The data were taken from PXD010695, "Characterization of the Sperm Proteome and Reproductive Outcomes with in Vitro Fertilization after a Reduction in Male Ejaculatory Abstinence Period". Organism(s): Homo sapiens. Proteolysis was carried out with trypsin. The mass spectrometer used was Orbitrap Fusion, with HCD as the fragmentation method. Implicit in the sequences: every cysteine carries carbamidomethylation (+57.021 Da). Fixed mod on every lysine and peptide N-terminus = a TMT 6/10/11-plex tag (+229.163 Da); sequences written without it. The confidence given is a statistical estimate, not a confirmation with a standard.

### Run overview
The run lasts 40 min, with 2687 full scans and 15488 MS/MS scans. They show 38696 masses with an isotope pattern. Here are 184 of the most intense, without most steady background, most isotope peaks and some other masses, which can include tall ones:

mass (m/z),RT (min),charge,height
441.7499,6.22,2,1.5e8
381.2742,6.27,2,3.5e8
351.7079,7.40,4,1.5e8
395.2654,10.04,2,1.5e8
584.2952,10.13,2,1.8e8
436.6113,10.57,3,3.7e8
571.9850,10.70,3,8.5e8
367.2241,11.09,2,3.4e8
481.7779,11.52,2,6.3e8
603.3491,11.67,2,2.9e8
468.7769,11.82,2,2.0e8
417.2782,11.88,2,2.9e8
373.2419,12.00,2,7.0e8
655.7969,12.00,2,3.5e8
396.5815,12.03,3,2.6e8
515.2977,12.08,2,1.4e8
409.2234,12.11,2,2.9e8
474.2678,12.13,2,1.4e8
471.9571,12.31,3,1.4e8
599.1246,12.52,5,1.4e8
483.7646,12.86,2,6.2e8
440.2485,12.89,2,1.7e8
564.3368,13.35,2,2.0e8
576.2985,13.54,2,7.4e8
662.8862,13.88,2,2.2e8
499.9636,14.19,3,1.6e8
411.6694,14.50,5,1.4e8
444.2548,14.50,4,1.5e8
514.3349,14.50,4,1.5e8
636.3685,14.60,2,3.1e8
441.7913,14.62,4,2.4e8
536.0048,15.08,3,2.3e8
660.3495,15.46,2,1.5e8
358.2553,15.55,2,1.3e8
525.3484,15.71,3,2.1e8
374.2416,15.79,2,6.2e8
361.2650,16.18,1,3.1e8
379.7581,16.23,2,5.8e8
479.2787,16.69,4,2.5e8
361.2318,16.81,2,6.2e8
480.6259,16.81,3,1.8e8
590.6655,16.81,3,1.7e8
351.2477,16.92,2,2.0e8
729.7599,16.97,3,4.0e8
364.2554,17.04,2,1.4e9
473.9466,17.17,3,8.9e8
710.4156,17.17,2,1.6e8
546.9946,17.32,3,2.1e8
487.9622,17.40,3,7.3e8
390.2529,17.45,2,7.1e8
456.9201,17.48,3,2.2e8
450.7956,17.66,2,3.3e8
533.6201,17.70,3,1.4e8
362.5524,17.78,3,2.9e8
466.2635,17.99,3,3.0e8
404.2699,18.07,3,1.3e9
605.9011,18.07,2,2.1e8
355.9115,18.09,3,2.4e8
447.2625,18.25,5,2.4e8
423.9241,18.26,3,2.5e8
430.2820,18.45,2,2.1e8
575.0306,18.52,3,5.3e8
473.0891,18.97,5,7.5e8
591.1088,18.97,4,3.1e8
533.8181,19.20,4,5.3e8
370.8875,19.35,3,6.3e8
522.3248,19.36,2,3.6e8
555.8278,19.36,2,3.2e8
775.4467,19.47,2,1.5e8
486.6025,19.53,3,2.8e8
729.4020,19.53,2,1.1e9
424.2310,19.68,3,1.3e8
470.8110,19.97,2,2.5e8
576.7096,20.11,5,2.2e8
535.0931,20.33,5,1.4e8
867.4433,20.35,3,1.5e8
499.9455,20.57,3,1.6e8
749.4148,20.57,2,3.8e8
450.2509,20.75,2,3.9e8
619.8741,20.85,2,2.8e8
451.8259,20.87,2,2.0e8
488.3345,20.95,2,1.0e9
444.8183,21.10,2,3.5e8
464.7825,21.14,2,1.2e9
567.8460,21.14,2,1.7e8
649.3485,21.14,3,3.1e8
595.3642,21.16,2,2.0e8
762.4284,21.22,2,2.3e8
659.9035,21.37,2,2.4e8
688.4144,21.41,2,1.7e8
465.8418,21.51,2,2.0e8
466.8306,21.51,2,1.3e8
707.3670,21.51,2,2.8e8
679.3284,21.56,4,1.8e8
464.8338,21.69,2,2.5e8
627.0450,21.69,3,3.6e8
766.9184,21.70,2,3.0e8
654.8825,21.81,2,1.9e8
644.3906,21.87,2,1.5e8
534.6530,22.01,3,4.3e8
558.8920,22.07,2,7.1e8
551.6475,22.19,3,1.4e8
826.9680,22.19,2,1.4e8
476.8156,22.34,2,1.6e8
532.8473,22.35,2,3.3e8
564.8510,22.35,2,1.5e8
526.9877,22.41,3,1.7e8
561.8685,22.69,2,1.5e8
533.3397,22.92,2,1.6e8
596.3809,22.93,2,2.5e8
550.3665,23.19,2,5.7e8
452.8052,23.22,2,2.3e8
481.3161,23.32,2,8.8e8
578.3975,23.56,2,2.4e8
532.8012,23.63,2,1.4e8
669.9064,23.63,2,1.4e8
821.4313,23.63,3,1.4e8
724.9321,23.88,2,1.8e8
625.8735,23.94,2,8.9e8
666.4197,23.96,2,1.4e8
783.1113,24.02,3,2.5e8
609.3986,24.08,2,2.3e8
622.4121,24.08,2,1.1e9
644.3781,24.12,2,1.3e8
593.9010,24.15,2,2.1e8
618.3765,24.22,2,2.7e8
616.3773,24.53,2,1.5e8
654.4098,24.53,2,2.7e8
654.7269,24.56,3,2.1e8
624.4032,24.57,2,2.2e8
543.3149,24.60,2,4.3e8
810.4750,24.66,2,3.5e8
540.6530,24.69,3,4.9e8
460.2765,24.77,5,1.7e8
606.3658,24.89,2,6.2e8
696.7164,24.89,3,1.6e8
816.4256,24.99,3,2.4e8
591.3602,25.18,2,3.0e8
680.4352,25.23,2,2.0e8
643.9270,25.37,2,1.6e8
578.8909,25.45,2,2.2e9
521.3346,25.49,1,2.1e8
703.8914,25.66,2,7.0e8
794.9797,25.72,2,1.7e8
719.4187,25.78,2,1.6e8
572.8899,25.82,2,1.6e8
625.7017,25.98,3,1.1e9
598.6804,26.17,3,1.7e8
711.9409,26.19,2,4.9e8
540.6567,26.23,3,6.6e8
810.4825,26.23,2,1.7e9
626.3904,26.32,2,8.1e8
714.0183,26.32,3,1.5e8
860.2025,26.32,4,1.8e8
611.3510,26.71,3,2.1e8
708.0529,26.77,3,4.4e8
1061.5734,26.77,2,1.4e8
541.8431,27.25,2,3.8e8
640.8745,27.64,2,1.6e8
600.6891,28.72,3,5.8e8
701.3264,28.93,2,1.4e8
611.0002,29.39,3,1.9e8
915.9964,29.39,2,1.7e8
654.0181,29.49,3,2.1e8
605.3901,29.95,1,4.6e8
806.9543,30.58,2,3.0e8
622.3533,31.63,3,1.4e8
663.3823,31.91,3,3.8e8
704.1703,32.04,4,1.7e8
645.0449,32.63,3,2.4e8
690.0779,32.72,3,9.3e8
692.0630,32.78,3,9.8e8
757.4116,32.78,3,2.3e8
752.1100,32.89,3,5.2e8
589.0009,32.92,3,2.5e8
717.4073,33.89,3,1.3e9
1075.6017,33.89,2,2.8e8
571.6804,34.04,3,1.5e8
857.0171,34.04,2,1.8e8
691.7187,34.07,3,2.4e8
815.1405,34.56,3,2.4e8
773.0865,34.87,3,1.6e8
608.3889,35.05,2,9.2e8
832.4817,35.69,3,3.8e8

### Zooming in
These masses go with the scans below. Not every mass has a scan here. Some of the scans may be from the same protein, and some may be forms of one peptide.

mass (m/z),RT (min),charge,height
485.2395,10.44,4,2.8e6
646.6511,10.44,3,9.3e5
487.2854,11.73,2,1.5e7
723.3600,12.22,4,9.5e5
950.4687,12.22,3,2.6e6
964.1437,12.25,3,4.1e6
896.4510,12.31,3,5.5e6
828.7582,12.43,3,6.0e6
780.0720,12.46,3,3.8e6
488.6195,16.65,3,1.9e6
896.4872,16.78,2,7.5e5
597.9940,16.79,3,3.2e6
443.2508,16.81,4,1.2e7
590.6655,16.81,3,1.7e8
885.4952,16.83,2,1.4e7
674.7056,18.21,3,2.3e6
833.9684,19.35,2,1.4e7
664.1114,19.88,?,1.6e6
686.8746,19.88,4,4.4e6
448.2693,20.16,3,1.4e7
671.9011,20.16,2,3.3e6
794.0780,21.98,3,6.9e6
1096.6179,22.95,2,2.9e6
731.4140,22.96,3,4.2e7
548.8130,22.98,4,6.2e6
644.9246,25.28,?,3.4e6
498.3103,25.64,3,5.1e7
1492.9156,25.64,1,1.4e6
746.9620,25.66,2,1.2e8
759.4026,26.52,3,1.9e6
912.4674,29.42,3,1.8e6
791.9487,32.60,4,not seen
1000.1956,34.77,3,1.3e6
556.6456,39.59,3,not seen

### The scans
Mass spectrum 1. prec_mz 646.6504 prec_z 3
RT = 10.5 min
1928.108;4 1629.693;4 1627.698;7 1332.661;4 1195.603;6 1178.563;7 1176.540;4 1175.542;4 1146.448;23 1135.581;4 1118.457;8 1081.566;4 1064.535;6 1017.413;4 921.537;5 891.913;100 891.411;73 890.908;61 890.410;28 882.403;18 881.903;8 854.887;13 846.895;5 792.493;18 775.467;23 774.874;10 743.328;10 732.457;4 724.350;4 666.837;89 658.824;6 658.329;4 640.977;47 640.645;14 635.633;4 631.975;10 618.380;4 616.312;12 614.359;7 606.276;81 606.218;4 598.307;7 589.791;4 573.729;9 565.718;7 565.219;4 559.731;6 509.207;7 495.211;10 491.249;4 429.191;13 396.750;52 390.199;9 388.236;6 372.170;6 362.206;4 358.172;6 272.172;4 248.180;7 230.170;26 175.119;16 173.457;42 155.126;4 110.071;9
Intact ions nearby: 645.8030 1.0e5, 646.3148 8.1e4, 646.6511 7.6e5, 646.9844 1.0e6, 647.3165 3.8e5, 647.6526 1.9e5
What each peak is:
mz,ion
175.119,y1
792.493,y4
396.750,y4^2
921.537,y5
1081.566,y6
1195.603,y7
598.307,y7^2
1332.661,y8
666.837,y8^2
724.350,y9^2
774.874,y10^2
390.199,b1
491.249,b2
606.276,b3
743.328,b4
372.170,b4^2
429.191,b5^2
1017.413,b6
509.207,b6^2
1146.448,b7
573.729,b7^2
775.467,y4-NH3
388.236,y4-NH3^2
1064.535,y6-NH3
589.791,y7-NH3^2
658.329,y8-NH3^2
565.219,b7-NH3^2
362.206,a1
1118.457,a7
640.645,precursor-H2O^3
640.977,precursor-NH3^3
618.380,internal PYK
110.071,imm. H
230.170,cleaved tag
658.824,y8-NH3^2 13C
First choice: CTDHNCEPYKR (confidence 0.99)
Source protein: Zona pellucida-binding protein 1 (ZPBP, Q9BS86)

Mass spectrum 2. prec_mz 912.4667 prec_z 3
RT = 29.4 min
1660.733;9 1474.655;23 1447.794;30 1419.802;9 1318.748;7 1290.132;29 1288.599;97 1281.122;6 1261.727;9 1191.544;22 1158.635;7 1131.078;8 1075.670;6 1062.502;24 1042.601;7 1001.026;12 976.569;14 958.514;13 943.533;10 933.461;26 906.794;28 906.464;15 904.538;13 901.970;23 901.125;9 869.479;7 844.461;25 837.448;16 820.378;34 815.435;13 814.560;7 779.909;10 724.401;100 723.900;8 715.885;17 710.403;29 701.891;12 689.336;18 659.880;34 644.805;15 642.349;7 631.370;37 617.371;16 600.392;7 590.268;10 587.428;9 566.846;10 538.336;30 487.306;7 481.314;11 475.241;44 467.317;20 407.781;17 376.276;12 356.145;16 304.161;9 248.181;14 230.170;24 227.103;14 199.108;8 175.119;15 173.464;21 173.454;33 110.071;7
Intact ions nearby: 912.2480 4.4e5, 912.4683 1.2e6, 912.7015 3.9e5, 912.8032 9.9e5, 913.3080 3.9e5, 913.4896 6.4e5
What each peak is:
mz,ion
175.119,y1
475.241,y3
590.268,y4
689.336,y5
820.378,y6
933.461,y7
1062.502,y8
1191.544,y9
1288.599,y10
644.805,y10^2
1474.655,y12
1660.733,y14
587.428,b1
814.560,b3
407.781,b3^2
481.314,b4^2
1075.670,b5
538.336,b5^2
566.846,b6^2
1261.727,b7
631.370,b7^2
1318.748,b8
659.880,b8^2
1447.794,b9
724.401,b9^2
837.448,b11^2
901.970,b12^2
958.514,b13^2
1131.078,b16^2
715.885,b9-NH3^2
1419.802,a9
906.464,precursor-H2O^3
906.794,precursor-NH3^3
199.108,internal EP-CO
227.103,internal EP
356.145,internal EPE
230.170,cleaved tag
First choice: KLNFNGEGEPEELMVDNWR (confidence 0.99)
Source protein: Carbonic anhydrase 2 (CA2, P00918)

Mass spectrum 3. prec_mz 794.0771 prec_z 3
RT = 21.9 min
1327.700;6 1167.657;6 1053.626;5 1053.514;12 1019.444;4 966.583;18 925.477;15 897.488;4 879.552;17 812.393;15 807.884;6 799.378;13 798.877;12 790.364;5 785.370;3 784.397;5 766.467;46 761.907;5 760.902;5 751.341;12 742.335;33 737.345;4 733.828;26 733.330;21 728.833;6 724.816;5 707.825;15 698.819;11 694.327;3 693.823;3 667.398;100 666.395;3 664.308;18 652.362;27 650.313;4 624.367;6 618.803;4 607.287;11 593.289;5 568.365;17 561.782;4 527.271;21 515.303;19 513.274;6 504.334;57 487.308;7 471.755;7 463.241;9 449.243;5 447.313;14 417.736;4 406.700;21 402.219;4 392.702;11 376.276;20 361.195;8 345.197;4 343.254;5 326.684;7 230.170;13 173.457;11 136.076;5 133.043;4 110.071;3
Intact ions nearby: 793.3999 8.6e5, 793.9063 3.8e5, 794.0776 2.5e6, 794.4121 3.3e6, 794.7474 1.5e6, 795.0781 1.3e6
What each peak is:
mz,ion
376.276,y1
447.313,y2
504.334,y3
667.398,y4
766.467,y5
879.552,y6
966.583,y7
1167.657,y9
1327.700,y10
345.197,b1
402.219,b2
515.303,b3
652.362,b4
326.684,b4^2
812.393,b5
406.700,b5^2
925.477,b6
463.241,b6^2
527.271,b7^2
607.287,b8^2
664.308,b9^2
707.825,b10^2
751.341,b11^2
807.884,b12^2
698.819,b10-H2O^2
742.335,b11-H2O^2
798.877,b12-H2O^2
487.308,a3
624.367,a4
784.397,a5
897.488,a6
110.071,imm. H
133.043,imm. C(cam)
136.076,imm. Y
230.170,cleaved tag
799.378,b12-H2O^2 13C
First choice: DGIHCLQCNSSLVYGAK (confidence 0.99)
Source protein: Zona pellucida-binding protein 1 (ZPBP, Q9BS86)

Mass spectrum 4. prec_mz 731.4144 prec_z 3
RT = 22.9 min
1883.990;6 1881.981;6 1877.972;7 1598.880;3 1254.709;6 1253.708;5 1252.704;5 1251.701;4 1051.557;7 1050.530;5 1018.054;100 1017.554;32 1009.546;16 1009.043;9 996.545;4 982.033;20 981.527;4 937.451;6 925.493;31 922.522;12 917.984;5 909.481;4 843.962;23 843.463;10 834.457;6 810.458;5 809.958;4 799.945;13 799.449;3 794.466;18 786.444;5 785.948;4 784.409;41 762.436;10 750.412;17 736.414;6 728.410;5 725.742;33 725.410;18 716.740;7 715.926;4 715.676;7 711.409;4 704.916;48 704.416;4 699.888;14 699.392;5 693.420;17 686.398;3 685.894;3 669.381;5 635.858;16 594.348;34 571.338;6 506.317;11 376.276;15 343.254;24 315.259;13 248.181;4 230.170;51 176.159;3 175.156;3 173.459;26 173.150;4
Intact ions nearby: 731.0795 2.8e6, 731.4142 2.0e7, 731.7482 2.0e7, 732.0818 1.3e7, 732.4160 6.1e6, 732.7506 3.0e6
What each peak is:
mz,ion
376.276,y1
594.348,y3
693.420,y4
794.466,y5
922.522,y6
704.916,y8^2
762.436,y9^2
843.962,y10^2
925.493,y11^2
343.254,b1
506.317,b2
669.381,b3
784.409,b4
571.338,b5^2
635.858,b6^2
699.888,b7^2
750.412,b8^2
1598.880,b9
799.945,b9^2
843.463,b10^2
1252.704,b6-H2O
834.457,b10-H2O^2
315.259,a1
725.410,precursor-H2O^3
725.742,precursor-NH3^3
230.170,cleaved tag
1253.708,b6-H2O 13C
1254.709,b6-H2O 13C2
First choice: LYYDKEQTVSMK (confidence 0.99)
Source protein: Carbonic anhydrase 4 (CA4, P22748)

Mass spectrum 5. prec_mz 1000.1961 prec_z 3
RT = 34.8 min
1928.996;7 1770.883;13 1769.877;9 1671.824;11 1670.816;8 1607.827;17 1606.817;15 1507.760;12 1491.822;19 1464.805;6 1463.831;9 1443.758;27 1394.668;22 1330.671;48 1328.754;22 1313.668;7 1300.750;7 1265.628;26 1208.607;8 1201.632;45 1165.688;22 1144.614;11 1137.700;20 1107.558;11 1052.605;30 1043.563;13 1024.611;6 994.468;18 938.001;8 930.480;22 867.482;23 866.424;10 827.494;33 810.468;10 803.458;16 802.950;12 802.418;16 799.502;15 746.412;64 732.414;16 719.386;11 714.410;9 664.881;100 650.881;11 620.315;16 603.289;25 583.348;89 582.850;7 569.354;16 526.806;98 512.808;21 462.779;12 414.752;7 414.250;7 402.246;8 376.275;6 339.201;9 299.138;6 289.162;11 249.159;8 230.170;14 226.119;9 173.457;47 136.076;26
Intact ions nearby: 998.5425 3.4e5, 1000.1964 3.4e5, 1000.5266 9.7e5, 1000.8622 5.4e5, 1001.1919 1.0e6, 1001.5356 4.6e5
What each peak is:
mz,ion
289.162,y2
402.246,y3
620.315,y4
719.386,y5
866.424,y6
1107.558,y8
1208.607,y9
1265.628,y10
1394.668,y11
1507.760,y12
1670.816,y13
714.410,b4
827.494,b5
414.250,b5^2
462.779,b6^2
1052.605,b7
526.806,b7^2
1165.688,b8
583.348,b8^2
1328.754,b9
664.881,b9^2
1491.822,b10
746.412,b10^2
802.950,b11^2
867.482,b12^2
603.289,y4-NH3
802.418,y6-CH4SO
930.480,y7-CH4SO
1043.563,y8-CH4SO
1144.614,y9-CH4SO
1201.632,y10-CH4SO
1330.671,y11-CH4SO
1443.758,y12-CH4SO
1606.817,y13-CH4SO
1769.877,y14-CH4SO
810.468,b5-NH3
938.001,b14-NH3^2
799.502,a5
1024.611,a7
1137.700,a8
1300.750,a9
226.119,internal PQ
339.201,internal QLP
136.076,imm. Y
230.170,cleaved tag
414.752,b5^2 13C
803.458,b11^2 13C
1607.827,y13-CH4SO 13C
1671.824,y13 13C
1770.883,y14-CH4SO 13C
First choice: RAEQLPQIYYIEGTLQM(ox)VW(diox)INR (confidence 0.90)
Source protein: Zona pellucida-binding protein 1 (ZPBP, Q9BS86)

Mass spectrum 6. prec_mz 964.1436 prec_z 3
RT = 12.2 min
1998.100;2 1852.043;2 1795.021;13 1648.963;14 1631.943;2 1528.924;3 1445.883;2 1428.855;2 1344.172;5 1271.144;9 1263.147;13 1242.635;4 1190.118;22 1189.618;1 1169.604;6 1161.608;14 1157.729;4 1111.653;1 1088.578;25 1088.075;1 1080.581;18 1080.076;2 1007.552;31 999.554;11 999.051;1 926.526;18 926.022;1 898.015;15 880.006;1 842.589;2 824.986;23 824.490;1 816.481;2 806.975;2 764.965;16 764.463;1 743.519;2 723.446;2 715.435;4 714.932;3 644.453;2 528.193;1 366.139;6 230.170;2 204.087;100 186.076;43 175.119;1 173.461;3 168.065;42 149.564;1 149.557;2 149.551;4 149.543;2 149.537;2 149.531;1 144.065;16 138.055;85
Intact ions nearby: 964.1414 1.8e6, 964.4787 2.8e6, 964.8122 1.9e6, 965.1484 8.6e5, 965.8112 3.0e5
What each peak is:
mz,ion
175.119,y1
644.453,b2
743.519,b3
842.589,b4
1157.729,b7
138.055,HexNAc fragment
144.065,HexNAc fragment
168.065,HexNAc-2H2O
186.076,HexNAc-H2O
204.087,HexNAc
366.139,HexHexNAc
528.193,Hex2HexNAc
723.446,Y0^2
824.986,Y1^2
898.015,Y1+Fuc^2
926.526,Y2^2
999.554,Y2+Fuc^2
1007.552,Y3^2
1088.578,Y4^2
1169.604,Y5^2
1445.883,Y0
1648.963,Y1
1795.021,Y1+Fuc
1852.043,Y2
1998.100,Y2+Fuc
230.170,cleaved tag
First choice: GKVVSVEN(HexNAc4Hex3Fuc1)R (confidence 0.90)
Source protein: Zona pellucida-binding protein 1 (ZPBP, Q9BS86)

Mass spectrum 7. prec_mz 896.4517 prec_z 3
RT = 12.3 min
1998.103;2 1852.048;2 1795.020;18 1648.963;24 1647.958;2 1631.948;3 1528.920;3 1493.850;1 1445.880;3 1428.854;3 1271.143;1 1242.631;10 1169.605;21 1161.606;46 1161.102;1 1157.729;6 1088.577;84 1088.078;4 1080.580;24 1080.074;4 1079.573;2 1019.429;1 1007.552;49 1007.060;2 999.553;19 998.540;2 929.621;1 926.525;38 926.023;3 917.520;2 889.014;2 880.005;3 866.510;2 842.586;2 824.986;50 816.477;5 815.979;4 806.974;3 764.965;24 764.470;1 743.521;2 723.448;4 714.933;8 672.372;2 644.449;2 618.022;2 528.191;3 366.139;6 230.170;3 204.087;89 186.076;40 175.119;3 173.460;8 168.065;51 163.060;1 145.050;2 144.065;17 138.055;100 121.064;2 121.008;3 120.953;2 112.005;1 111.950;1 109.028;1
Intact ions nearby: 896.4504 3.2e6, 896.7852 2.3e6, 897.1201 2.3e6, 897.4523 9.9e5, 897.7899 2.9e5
What each peak is:
mz,ion
175.119,y1
644.449,b2
743.521,b3
842.586,b4
929.621,b5
1157.729,b7
138.055,HexNAc fragment
144.065,HexNAc fragment
168.065,HexNAc-2H2O
186.076,HexNAc-H2O
204.087,HexNAc
366.139,HexHexNAc
528.191,Hex2HexNAc
618.022,Y2^3
723.448,Y0^2
824.986,Y1^2
926.525,Y2^2
999.553,Y2+Fuc^2
1007.552,Y3^2
1088.577,Y4^2
1169.605,Y5^2
1445.880,Y0
1648.963,Y1
1795.020,Y1+Fuc
1852.048,Y2
1998.103,Y2+Fuc
230.170,cleaved tag
First choice: GKVVSVEN(HexNAc3Hex3Fuc1)R (confidence 0.90)
Source protein: Zona pellucida-binding protein 1 (ZPBP, Q9BS86)

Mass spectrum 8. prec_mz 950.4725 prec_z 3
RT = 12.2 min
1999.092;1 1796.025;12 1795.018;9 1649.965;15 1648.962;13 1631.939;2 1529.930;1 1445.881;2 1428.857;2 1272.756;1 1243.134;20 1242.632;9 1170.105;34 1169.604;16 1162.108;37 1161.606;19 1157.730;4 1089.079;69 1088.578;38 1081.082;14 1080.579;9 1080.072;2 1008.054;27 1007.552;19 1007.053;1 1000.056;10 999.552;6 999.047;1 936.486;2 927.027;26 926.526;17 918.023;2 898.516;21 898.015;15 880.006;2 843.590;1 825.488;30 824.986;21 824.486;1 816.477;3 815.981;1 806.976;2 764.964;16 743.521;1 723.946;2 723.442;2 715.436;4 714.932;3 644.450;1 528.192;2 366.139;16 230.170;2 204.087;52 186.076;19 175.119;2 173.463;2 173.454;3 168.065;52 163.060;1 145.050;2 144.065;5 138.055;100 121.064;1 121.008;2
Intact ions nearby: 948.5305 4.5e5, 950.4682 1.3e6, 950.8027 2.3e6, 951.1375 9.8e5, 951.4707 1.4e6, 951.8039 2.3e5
What each peak is:
mz,ion
175.119,y1
644.450,b2
743.521,b3
1157.730,b7
138.055,HexNAc fragment
144.065,HexNAc fragment
168.065,HexNAc-2H2O
186.076,HexNAc-H2O
204.087,HexNAc
366.139,HexHexNAc
528.192,Hex2HexNAc
723.442,Y0^2
824.986,Y1^2
898.015,Y1+Fuc^2
926.526,Y2^2
999.552,Y2+Fuc^2
1007.552,Y3^2
1088.578,Y4^2
1169.604,Y5^2
1445.881,Y0
1648.962,Y1
1795.018,Y1+Fuc
230.170,cleaved tag
723.946,Y0^2 13C
825.488,Y1^2 13C
898.516,Y1+Fuc^2 13C
927.027,Y2^2 13C
1000.056,Y2+Fuc^2 13C
1008.054,Y3^2 13C
1089.079,Y4^2 13C
1170.105,Y5^2 13C
1649.965,Y1 13C
1796.025,Y1+Fuc 13C
First choice: GKVVSVEN(HexNAc3Hex4Fuc1)R (confidence 0.90)
Source protein: Zona pellucida-binding protein 1 (ZPBP, Q9BS86)

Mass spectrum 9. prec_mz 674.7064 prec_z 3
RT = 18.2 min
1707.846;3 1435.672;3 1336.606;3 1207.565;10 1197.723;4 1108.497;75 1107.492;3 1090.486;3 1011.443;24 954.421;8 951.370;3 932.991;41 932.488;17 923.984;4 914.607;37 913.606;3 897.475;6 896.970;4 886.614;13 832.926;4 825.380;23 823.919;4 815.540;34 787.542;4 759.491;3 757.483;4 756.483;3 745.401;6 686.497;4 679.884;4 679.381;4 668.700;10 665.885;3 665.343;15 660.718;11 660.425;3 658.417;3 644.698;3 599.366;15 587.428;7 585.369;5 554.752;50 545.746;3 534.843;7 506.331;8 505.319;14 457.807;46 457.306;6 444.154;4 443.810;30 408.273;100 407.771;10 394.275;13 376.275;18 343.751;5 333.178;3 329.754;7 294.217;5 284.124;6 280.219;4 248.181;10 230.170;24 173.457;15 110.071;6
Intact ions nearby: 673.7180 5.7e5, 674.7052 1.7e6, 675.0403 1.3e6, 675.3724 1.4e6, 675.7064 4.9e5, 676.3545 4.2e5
What each peak is:
mz,ion
376.275,y1
505.319,y2
665.343,y3
333.178,y3^2
825.380,y4
954.421,y5
1011.443,y6
1108.497,y7
554.752,y7^2
1207.565,y8
1336.606,y9
1435.672,y10
587.428,b1
294.217,b1^2
686.497,b2
343.751,b2^2
815.540,b3
408.273,b3^2
914.607,b4
457.807,b4^2
506.331,b5^2
534.843,b6^2
1197.723,b7
599.366,b7^2
679.381,b8^2
823.919,b10^2
1090.486,y7-H2O
545.746,y7-H2O^2
787.542,a3
886.614,a4
668.700,precursor-H2O^3
284.124,internal PGE
444.154,internal PGEC
230.170,cleaved tag
679.884,b8^2 13C
First choice: KVEVPGECCEK (confidence 0.99)
Source protein: CCN family member 3 (CCN3, P48745)

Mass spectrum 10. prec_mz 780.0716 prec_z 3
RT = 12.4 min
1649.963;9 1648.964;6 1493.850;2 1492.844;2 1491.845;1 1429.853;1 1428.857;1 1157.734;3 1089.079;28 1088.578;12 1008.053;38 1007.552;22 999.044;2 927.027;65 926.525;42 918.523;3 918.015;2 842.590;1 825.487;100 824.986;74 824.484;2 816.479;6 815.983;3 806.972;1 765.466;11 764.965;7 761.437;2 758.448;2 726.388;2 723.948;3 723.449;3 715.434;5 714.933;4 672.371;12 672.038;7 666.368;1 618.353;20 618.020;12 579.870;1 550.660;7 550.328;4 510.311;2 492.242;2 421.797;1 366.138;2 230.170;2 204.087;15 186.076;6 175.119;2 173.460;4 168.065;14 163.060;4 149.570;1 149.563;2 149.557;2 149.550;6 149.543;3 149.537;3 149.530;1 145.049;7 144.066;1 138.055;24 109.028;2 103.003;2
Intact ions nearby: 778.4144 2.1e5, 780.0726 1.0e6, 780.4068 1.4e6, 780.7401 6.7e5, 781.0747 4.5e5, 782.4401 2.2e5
What each peak is:
mz,ion
175.119,y1
842.590,b4
421.797,b4^2
1157.734,b7
138.055,HexNAc fragment
144.066,HexNAc fragment
168.065,HexNAc-2H2O
186.076,HexNAc-H2O
204.087,HexNAc
366.138,HexHexNAc
550.328,Y1^3
618.020,Y2^3
672.038,Y3^3
723.449,Y0^2
824.986,Y1^2
926.525,Y2^2
1007.552,Y3^2
1088.578,Y4^2
1648.964,Y1
230.170,cleaved tag
618.353,Y2^3 13C
672.371,Y3^3 13C
723.948,Y0^2 13C
825.487,Y1^2 13C
927.027,Y2^2 13C
1008.053,Y3^2 13C
1089.079,Y4^2 13C
1649.963,Y1 13C
First choice: GKVVSVEN(HexNAc2Hex3)R (confidence 0.90)
Source protein: Zona pellucida-binding protein 1 (ZPBP, Q9BS86)

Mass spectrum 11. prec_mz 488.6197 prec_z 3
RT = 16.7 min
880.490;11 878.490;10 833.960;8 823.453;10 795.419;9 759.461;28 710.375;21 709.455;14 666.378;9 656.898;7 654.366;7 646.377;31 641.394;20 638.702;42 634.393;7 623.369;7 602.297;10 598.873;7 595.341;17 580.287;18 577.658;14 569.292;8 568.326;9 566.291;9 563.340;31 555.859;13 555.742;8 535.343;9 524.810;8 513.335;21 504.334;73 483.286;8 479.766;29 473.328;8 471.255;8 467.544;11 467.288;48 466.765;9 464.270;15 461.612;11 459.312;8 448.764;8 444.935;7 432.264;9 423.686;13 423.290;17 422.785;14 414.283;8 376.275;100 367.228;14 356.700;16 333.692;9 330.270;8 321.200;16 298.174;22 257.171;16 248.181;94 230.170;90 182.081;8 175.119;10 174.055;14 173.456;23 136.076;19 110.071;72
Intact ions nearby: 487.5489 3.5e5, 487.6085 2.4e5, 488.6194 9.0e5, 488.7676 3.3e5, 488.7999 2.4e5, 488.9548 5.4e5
What each peak is:
mz,ion
376.275,y1
504.334,y2
641.394,y3
321.200,y3^2
464.270,b2
563.340,b3
710.375,b4
823.453,b5
646.377,b4-CH4SO
759.461,b5-CH4SO
535.343,a3
467.288,precursor-CH4SO^3
110.071,imm. H
136.076,imm. Y
230.170,cleaved tag
First choice: AYVM(ox)LHQK (confidence 0.99)
Source protein: Zona pellucida-binding protein 1 (ZPBP, Q9BS86)

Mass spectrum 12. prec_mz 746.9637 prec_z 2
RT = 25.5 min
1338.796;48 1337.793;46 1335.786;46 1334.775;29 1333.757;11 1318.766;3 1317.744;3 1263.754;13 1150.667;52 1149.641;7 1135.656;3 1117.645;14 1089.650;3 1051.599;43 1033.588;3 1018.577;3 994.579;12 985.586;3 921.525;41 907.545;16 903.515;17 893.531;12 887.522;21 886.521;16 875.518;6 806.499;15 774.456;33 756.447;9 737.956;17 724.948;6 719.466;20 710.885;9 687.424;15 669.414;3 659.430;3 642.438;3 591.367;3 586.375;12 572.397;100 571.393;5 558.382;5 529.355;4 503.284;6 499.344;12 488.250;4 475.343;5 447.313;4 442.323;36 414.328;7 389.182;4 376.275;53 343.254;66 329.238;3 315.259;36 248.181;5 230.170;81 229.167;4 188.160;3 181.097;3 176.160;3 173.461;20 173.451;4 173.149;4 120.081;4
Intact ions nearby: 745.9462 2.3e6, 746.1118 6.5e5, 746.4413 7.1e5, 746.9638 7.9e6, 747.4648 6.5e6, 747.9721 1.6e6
What each peak is:
mz,ion
376.275,y1
475.343,y2
572.397,y3
719.466,y4
806.499,y5
907.545,y6
994.579,y7
1051.599,y8
1150.667,y9
343.254,b1
442.323,b2
499.344,b3
586.375,b4
687.424,b5
774.456,b6
921.525,b7
1018.577,b8
1117.645,b9
1033.588,y8-H2O
669.414,b5-H2O
756.447,b6-H2O
903.515,b7-H2O
315.259,a1
414.328,a2
558.382,a4
659.430,a5
893.531,a7
1089.650,a9
737.956,precursor-H2O^2
120.081,imm. F
230.170,cleaved tag
First choice: IVGSTSFPVK (confidence 0.99)
Source protein: Zona pellucida-binding protein 1 (ZPBP, Q9BS86)

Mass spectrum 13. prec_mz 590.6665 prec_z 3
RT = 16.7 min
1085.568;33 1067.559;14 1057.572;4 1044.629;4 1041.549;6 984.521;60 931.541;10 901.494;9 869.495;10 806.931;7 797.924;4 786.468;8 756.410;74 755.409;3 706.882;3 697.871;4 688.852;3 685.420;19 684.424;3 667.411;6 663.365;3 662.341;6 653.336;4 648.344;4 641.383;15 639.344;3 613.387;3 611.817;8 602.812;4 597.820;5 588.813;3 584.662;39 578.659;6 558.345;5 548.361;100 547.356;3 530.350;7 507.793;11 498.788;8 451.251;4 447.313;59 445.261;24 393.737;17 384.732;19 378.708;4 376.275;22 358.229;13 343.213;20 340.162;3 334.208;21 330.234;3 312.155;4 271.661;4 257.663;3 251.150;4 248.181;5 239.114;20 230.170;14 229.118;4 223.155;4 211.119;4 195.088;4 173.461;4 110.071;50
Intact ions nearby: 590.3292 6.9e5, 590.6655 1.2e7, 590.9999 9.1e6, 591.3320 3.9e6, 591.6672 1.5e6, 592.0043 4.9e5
What each peak is:
mz,ion
376.275,y1
447.313,y2
548.361,y3
685.420,y4
343.213,y4^2
786.468,y5
393.737,y5^2
901.494,y6
451.251,y6^2
507.793,y7^2
663.365,y10^2
706.882,y11^2
358.229,b1
445.261,b2
641.383,b4
756.410,b5
869.495,b6
984.521,b7
1085.568,b8
611.817,b9^2
662.341,b10^2
530.350,y3-H2O
667.411,y4-H2O
334.208,y4-H2O^2
384.732,y5-H2O^2
498.788,y7-H2O^2
1067.559,b8-H2O
602.812,b9-H2O^2
653.336,b10-H2O^2
688.852,b11-H2O^2
330.234,a1
613.387,a4
1057.572,a8
584.662,precursor-H2O^3
211.119,internal TH-CO
229.118,internal DI
239.114,internal TH
312.155,internal PVD
340.162,internal THT
110.071,imm. H
230.170,cleaved tag
First choice: QSPVDIDTHTAK (confidence 0.99)
Source protein: Carbonic anhydrase 2 (CA2, P00918)

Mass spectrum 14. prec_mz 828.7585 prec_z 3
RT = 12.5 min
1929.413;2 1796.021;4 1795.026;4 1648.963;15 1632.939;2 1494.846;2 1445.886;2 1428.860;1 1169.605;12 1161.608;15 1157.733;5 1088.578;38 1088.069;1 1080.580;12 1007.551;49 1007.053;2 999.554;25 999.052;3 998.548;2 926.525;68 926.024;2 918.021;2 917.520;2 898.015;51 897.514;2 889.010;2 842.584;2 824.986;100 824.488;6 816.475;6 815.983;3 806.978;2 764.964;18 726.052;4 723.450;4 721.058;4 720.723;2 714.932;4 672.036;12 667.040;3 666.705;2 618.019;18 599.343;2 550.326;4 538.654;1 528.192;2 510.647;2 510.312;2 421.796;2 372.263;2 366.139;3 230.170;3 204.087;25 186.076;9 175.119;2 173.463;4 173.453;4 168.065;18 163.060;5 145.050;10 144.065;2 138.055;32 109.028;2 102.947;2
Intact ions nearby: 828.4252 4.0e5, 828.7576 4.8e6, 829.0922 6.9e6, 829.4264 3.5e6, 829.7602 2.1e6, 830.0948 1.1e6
What each peak is:
mz,ion
175.119,y1
372.263,b3^2
842.584,b4
421.796,b4^2
1157.733,b7
138.055,HexNAc fragment
144.065,HexNAc fragment
168.065,HexNAc-2H2O
186.076,HexNAc-H2O
204.087,HexNAc
366.139,HexHexNAc
528.192,Hex2HexNAc
550.326,Y1^3
618.019,Y2^3
666.705,Y2+Fuc^3
672.036,Y3^3
723.450,Y0^2
726.052,Y4^3
824.986,Y1^2
898.015,Y1+Fuc^2
926.525,Y2^2
999.554,Y2+Fuc^2
1007.551,Y3^2
1088.578,Y4^2
1169.605,Y5^2
1445.886,Y0
1648.963,Y1
1795.026,Y1+Fuc
230.170,cleaved tag
667.040,Y2+Fuc^3 13C
1796.021,Y1+Fuc 13C
First choice: GKVVSVEN(HexNAc2Hex3Fuc1)R (confidence 0.90)
Source protein: Zona pellucida-binding protein 1 (ZPBP, Q9BS86)

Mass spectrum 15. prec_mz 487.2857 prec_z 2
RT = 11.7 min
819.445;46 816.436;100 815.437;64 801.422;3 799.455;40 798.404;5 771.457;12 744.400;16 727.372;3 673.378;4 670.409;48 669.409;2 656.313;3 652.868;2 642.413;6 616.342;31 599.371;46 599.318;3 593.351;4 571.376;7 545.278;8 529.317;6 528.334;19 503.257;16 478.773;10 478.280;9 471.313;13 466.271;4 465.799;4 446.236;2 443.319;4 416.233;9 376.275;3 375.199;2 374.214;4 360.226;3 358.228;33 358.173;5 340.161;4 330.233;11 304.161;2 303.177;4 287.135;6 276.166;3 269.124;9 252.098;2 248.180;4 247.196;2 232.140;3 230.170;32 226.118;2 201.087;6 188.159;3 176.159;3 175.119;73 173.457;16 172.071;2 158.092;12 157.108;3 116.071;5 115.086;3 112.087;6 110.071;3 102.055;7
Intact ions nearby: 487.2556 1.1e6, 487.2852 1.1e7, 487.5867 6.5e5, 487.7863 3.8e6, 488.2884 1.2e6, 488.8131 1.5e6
What each peak is:
mz,ion
175.119,y1
304.161,y2
375.199,y3
446.236,y4
503.257,y5
616.342,y6
358.228,b1
471.313,b2
528.334,b3
599.371,b4
670.409,b5
799.455,b6
157.108,y1-H2O
158.092,y1-NH3
287.135,y2-NH3
358.173,y3-NH3
599.318,y6-NH3
330.233,a1
443.319,a2
571.376,a4
642.413,a5
771.457,a6
478.280,precursor-H2O^2
478.773,precursor-NH3^2
201.087,internal AE
102.055,imm. E
112.087,imm. R-NH3
230.170,cleaved tag
First choice: QLGAAER (confidence 0.99)
Source protein: Endophilin-B2 (SH3GLB2, Q9NR46)

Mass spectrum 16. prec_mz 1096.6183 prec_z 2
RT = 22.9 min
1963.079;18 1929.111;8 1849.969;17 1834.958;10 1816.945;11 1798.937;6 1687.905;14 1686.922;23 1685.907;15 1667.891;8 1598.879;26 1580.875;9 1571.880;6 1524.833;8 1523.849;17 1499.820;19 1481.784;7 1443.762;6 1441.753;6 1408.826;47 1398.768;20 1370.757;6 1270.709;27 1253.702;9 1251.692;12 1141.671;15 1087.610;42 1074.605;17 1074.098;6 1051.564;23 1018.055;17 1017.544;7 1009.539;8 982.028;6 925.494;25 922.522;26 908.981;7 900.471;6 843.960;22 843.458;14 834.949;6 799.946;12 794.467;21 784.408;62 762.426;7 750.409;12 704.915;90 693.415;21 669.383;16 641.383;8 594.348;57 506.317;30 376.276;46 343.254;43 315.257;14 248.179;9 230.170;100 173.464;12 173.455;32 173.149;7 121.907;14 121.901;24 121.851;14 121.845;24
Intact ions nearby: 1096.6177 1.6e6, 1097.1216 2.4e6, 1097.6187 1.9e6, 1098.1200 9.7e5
Same neutral mass as scan 4, at another charge and at about the same time. Shared peaks include that scan's y3, y4, y5, y6, y8^2, y9^2, y10^2 and y11^2.
What each peak is:
mz,ion
376.276,y1
594.348,y3
693.415,y4
794.467,y5
922.522,y6
1051.564,y7
1408.826,y8
704.915,y8^2
1523.849,y9
762.426,y9^2
1686.922,y10
843.960,y10^2
1849.969,y11
925.494,y11^2
343.254,b1
506.317,b2
669.383,b3
784.408,b4
1141.671,b5
1270.709,b6
1398.768,b7
1499.820,b8
750.409,b8^2
1598.879,b9
799.946,b9^2
1685.907,b10
843.458,b10^2
1816.945,b11
908.981,b11^2
1580.875,b9-H2O
1667.891,b10-H2O
834.949,b10-NH3^2
1798.937,b11-H2O
900.471,b11-NH3^2
315.257,a1
641.383,a3
1087.610,precursor-H2O^2
230.170,cleaved tag
First choice: LYYDKEQTVSMK (confidence 0.99)
Source protein: Carbonic anhydrase 4 (CA4, P22748)

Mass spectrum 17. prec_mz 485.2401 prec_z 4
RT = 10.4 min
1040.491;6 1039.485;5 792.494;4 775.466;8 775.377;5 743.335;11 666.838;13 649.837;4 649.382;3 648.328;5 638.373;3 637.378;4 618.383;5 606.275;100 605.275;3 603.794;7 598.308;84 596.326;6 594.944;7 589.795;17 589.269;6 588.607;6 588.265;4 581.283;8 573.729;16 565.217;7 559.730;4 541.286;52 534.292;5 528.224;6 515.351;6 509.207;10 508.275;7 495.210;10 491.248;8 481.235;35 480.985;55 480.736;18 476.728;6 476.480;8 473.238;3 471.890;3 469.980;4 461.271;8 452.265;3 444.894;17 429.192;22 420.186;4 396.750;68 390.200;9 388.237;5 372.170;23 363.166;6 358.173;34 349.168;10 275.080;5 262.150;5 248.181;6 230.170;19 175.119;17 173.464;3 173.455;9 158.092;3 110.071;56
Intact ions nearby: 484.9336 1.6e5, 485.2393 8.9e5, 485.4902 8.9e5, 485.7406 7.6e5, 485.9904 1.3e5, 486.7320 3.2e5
Same neutral mass as scan 1, in a different charge state and at about the same time. The peaks in common include that scan's b5^2, b6^2, b7^2, y1, y4, y4^2, y7^2 and y8^2.
What each peak is:
mz,ion
175.119,y1
792.494,y4
396.750,y4^2
461.271,y5^2
541.286,y6^2
598.308,y7^2
666.838,y8^2
444.894,y8^3
390.200,b1
491.248,b2
606.275,b3
743.335,b4
372.170,b4^2
429.192,b5^2
509.207,b6^2
573.729,b7^2
588.607,b10^3
158.092,y1-NH3
515.351,y2-NH3
775.466,y4-NH3
388.237,y4-NH3^2
452.265,y5-H2O^2
589.795,y7-NH3^2
473.238,b2-H2O
588.265,b3-H2O
363.166,b4-H2O^2
420.186,b5-H2O^2
565.217,b7-NH3^2
480.736,precursor-H2O^4
480.985,precursor-NH3^4
275.080,internal NC
618.383,internal PYK
110.071,imm. H
230.170,cleaved tag
481.235,precursor-NH3^4 13C
First choice: CTDHNCEPYKR (confidence 0.99)
Source protein: Zona pellucida-binding protein 1 (ZPBP, Q9BS86)

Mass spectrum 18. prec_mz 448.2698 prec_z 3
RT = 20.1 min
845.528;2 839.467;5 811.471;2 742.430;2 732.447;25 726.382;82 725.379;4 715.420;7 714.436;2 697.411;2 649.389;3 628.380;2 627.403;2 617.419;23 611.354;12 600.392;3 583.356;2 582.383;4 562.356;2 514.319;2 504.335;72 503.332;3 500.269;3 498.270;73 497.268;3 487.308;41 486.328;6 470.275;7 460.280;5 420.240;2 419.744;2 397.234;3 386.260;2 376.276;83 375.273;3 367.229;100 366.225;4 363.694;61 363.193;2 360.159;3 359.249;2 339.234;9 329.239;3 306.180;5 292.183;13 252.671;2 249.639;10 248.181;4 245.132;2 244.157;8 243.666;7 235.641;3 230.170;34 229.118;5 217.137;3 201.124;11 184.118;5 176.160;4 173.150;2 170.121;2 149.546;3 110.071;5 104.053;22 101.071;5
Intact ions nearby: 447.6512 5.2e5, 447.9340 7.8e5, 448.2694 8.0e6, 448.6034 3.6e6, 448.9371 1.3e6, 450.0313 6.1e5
What each peak is:
mz,ion
376.276,y1
504.335,y2
252.671,y2^2
617.419,y3
732.447,y4
845.528,y5
367.229,b1
184.118,b1^2
498.270,b2
249.639,b2^2
611.354,b3
306.180,b3^2
726.382,b4
363.694,b4^2
839.467,b5
420.240,b5^2
359.249,y1-NH3
486.328,y2-H2O
487.308,y2-NH3
244.157,y2-NH3^2
600.392,y3-NH3
714.436,y4-H2O
715.420,y4-NH3
339.234,a1
470.275,a2
583.356,a3
811.471,a5
201.124,internal LD-CO
217.137,internal ML-CO
229.118,internal LD
245.132,internal ML
360.159,internal MLD
101.071,imm. Q
104.053,imm. M
110.071,imm. H
230.170,cleaved tag
First choice: HMLDLQK (confidence 0.99)
Source protein: Endophilin-B2 (SH3GLB2, Q9NR46)

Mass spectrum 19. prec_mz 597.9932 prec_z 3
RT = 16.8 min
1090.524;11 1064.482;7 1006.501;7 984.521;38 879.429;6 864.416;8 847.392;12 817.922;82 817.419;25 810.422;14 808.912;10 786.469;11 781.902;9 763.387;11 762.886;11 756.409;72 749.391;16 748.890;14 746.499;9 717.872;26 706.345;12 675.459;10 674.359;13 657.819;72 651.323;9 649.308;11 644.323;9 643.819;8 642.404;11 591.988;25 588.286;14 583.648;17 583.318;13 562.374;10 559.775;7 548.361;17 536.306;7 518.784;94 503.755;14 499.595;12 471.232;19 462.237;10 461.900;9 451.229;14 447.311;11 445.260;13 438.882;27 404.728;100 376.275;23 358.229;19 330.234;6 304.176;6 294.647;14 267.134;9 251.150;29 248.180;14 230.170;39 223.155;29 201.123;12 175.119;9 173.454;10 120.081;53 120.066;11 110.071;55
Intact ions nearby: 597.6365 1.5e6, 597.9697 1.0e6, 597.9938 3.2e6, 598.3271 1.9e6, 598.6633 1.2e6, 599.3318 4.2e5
Against scan 13, this peptide measures about 21.98 Da heavier. Recurring here: that scan's b1, b2, b5, y1, y2, y3 and y5. Moved by the same mass, divided by the ion's charge: scan 13's b7 to 1006.501, y6^2 to 462.237, y7^2 to 518.784, y10^2 to 674.359, y11^2 to 717.872.
What each peak is:
mz,ion
376.275,y1
447.311,y2
548.361,y3
786.469,y5
462.237,y6^2
518.784,y7^2
674.359,y10^2
717.872,y11^2
358.229,b1
445.260,b2
756.409,b5
1006.501,b7
1090.524,b8-NH3
330.234,a1
591.988,precursor-H2O^3
110.071,imm. H
230.170,cleaved tag
First choice: QSPVDIDTHTAK with a sodium ion in place of a proton (+21.982 Da) (unlocalised) (confidence 0.90)
Source protein: Carbonic anhydrase 2 (CA2, P00918)

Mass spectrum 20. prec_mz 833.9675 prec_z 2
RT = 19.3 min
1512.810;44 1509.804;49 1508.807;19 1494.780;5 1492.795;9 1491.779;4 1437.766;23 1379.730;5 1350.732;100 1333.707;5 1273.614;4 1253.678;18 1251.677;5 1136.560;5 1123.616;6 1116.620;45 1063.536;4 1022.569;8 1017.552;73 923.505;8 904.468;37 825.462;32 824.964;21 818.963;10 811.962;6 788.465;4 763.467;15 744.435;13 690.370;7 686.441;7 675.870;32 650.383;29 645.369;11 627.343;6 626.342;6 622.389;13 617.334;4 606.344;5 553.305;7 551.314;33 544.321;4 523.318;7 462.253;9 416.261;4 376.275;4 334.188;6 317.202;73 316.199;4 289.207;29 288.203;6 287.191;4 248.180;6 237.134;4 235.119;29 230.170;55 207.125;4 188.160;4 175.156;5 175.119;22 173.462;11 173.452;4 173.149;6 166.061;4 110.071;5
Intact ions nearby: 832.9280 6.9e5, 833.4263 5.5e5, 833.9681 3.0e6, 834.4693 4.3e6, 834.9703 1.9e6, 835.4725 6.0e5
What each peak is:
mz,ion
175.119,y1
288.203,y2
416.261,y3
544.321,y4
645.369,y5
744.435,y6
904.468,y7
1017.552,y8
1116.620,y9
1253.678,y10
627.343,y10^2
1350.732,y11
675.870,y11^2
317.202,b1
551.314,b3
650.383,b4
763.467,b5
923.505,b6
462.253,b6^2
1022.569,b7
1123.616,b8
1251.677,b9
626.342,b9^2
1379.730,b10
690.370,b10^2
1333.707,y11-NH3
553.305,b8-H2O^2
617.334,b9-H2O^2
289.207,a1
523.318,a3
622.389,a4
824.964,precursor-H2O^2
825.462,precursor-NH3^2
207.125,internal PH-CO
235.119,internal PH
237.134,internal HV
334.188,internal PHV
110.071,imm. H
230.170,cleaved tag
First choice: SPHVLCVTQQLR (confidence 0.99)
Source protein: Zona pellucida-binding protein 1 (ZPBP, Q9BS86)

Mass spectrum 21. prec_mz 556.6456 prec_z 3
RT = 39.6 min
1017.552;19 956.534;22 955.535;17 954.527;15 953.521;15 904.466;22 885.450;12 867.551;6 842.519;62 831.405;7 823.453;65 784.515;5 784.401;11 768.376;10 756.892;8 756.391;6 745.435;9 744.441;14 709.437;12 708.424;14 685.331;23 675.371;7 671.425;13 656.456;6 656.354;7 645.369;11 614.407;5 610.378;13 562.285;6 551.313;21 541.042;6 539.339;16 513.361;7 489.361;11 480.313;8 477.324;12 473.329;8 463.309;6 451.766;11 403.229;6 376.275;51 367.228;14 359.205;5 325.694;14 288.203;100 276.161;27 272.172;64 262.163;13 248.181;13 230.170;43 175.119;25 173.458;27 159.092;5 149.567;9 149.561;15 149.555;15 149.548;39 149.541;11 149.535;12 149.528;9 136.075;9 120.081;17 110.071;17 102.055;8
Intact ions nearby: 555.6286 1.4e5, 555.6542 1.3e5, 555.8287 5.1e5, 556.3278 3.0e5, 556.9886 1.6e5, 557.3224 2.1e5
What each peak is:
mz,ion
175.119,y1
288.203,y2
645.369,y5
744.441,y6
904.466,y7
1017.552,y8
551.313,b3
276.161,b3^2
325.694,b4^2
110.071,imm. H
230.170,cleaved tag
First choice: SPHVLCVTQQLR selected as M+1 (confidence 0.90)
Source protein: Zona pellucida-binding protein 1 (ZPBP, Q9BS86)

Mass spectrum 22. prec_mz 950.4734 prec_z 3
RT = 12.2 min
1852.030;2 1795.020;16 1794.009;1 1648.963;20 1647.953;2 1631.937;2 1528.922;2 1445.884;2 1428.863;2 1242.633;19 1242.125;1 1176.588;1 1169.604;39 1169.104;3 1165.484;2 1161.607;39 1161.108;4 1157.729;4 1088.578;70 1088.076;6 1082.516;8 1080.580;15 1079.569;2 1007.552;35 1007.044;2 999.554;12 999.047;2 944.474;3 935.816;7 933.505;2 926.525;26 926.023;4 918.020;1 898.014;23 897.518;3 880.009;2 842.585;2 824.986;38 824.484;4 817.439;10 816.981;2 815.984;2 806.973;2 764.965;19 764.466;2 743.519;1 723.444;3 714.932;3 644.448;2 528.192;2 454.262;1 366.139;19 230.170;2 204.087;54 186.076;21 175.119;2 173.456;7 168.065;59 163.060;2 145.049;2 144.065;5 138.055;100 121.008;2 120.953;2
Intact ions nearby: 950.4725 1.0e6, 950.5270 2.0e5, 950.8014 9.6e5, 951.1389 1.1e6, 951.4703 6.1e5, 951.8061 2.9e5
What each peak is:
mz,ion
175.119,y1
644.448,b2
743.519,b3
842.585,b4
1157.729,b7
138.055,HexNAc fragment
144.065,HexNAc fragment
168.065,HexNAc-2H2O
186.076,HexNAc-H2O
204.087,HexNAc
366.139,HexHexNAc
528.192,Hex2HexNAc
723.444,Y0^2
824.986,Y1^2
898.014,Y1+Fuc^2
926.525,Y2^2
999.554,Y2+Fuc^2
1007.552,Y3^2
1088.578,Y4^2
1169.604,Y5^2
1445.884,Y0
1648.963,Y1
1795.020,Y1+Fuc
1852.030,Y2
230.170,cleaved tag
First choice: GKVVSVEN(HexNAc3Hex4Fuc1)R (confidence 0.90)
Source protein: Zona pellucida-binding protein 1 (ZPBP, Q9BS86)

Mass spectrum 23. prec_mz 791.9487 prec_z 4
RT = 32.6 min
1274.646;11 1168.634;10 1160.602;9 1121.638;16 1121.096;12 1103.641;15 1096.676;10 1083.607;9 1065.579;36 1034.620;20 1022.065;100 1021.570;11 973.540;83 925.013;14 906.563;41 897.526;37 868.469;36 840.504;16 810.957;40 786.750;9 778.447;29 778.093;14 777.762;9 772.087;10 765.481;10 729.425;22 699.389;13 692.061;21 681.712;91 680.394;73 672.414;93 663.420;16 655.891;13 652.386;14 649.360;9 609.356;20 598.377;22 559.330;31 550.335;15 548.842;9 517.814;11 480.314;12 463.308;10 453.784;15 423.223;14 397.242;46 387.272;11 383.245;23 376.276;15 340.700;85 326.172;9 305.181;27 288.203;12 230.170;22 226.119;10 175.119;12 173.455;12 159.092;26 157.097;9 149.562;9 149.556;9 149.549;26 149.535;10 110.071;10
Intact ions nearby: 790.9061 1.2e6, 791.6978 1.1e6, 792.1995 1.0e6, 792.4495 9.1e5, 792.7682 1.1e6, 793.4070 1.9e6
What each peak is:
mz,ion
376.276,y1
463.308,y2
1096.676,y5
548.842,y5^2
598.377,y6^2
655.891,y7^2
729.425,y8^2
810.957,y9^2
868.469,y10^2
925.013,y11^2
973.540,y12^2
649.360,y12^3
1022.065,y13^2
681.712,y13^3
1065.579,y14^2
480.314,b2
609.356,b3
305.181,b3^2
680.394,b4
340.700,b4^2
397.242,b5^2
906.563,b6
453.784,b6^2
1034.620,b7
517.814,b7^2
1121.096,y15-NH3^2
1103.641,b8-H2O
326.172,internal PID
423.223,internal PPID
110.071,imm. H
230.170,cleaved tag
First choice: IHEAIIQSPPIDYFDVFKESK selected as M+1 (confidence 0.99)
Source protein: Damage-control phosphatase ARMT1 (ARMT1, Q9H993)

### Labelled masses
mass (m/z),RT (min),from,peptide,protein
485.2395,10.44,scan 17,CTDHNCEPYKR,ZPBP
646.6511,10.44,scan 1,CTDHNCEPYKR,ZPBP
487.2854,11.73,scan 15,QLGAAER,SH3GLB2
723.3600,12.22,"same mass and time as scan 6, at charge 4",GKVVSVEN(HexNAc4Hex3Fuc1)R,ZPBP
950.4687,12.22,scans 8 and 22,GKVVSVEN(HexNAc3Hex4Fuc1)R,ZPBP
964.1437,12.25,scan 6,GKVVSVEN(HexNAc4Hex3Fuc1)R,ZPBP
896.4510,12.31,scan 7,GKVVSVEN(HexNAc3Hex3Fuc1)R,ZPBP
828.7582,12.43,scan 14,GKVVSVEN(HexNAc2Hex3Fuc1)R,ZPBP
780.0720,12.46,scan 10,GKVVSVEN(HexNAc2Hex3)R,ZPBP
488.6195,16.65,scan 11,AYVM(ox)LHQK,ZPBP
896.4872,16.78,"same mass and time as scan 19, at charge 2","QSPVDIDTHTAK, carrying a sodium ion in place of a proton (+21.982 Da) at an undetermined site",CA2
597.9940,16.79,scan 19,QSPVDIDTHTAK with a sodium ion in place of a proton (+21.982 Da) (unlocalised),CA2
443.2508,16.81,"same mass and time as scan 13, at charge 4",QSPVDIDTHTAK,CA2
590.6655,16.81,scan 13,QSPVDIDTHTAK,CA2
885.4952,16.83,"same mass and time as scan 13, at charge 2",QSPVDIDTHTAK,CA2
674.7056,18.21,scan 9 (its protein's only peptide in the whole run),KVEVPGECCEK,CCN3 (rests on one peptide)
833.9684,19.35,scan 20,SPHVLCVTQQLR,ZPBP
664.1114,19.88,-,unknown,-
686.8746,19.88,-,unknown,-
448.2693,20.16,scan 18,HMLDLQK,SH3GLB2
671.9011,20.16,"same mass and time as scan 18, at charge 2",HMLDLQK,SH3GLB2
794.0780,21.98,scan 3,DGIHCLQCNSSLVYGAK,ZPBP
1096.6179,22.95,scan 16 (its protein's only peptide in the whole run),LYYDKEQTVSMK,CA4 (rests on one peptide)
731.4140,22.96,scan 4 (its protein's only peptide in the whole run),LYYDKEQTVSMK,CA4 (rests on one peptide)
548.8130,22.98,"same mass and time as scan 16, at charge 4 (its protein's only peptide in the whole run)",LYYDKEQTVSMK,CA4 (rests on one peptide)
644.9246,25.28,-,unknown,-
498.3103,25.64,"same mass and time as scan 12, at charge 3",IVGSTSFPVK,ZPBP
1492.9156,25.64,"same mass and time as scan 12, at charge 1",IVGSTSFPVK,ZPBP
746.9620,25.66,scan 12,IVGSTSFPVK,ZPBP
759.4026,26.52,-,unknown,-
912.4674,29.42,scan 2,KLNFNGEGEPEELMVDNWR,CA2
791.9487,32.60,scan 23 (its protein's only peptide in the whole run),IHEAIIQSPPIDYFDVFKESK selected as M+1,ARMT1 (rests on one peptide)
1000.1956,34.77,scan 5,RAEQLPQIYYIEGTLQM(ox)VW(diox)INR,ZPBP
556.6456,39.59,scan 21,SPHVLCVTQQLR selected as M+1,ZPBP

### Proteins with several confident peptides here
- Scans 1, 3, 5, 6, 7, 8, 10, 11, 12, 14, 17, 20, 21 and 22: 7 peptides of Zona pellucida-binding protein 1 (ZPBP, Q9BS86). These scans cover residues 62-91, 107-115, 248-258, 280-301 and 332-348 of its 351 residues.
- Scans 2, 13 and 19: 2 peptides of Carbonic anhydrase 2 (CA2, P00918). These scans cover residues 28-39 and 227-245 of its 260 residues.
- Scans 15 and 18: 2 peptides of Endophilin-B2 (SH3GLB2, Q9NR46). These scans cover residues 124-130 and 270-276 of its 395 residues.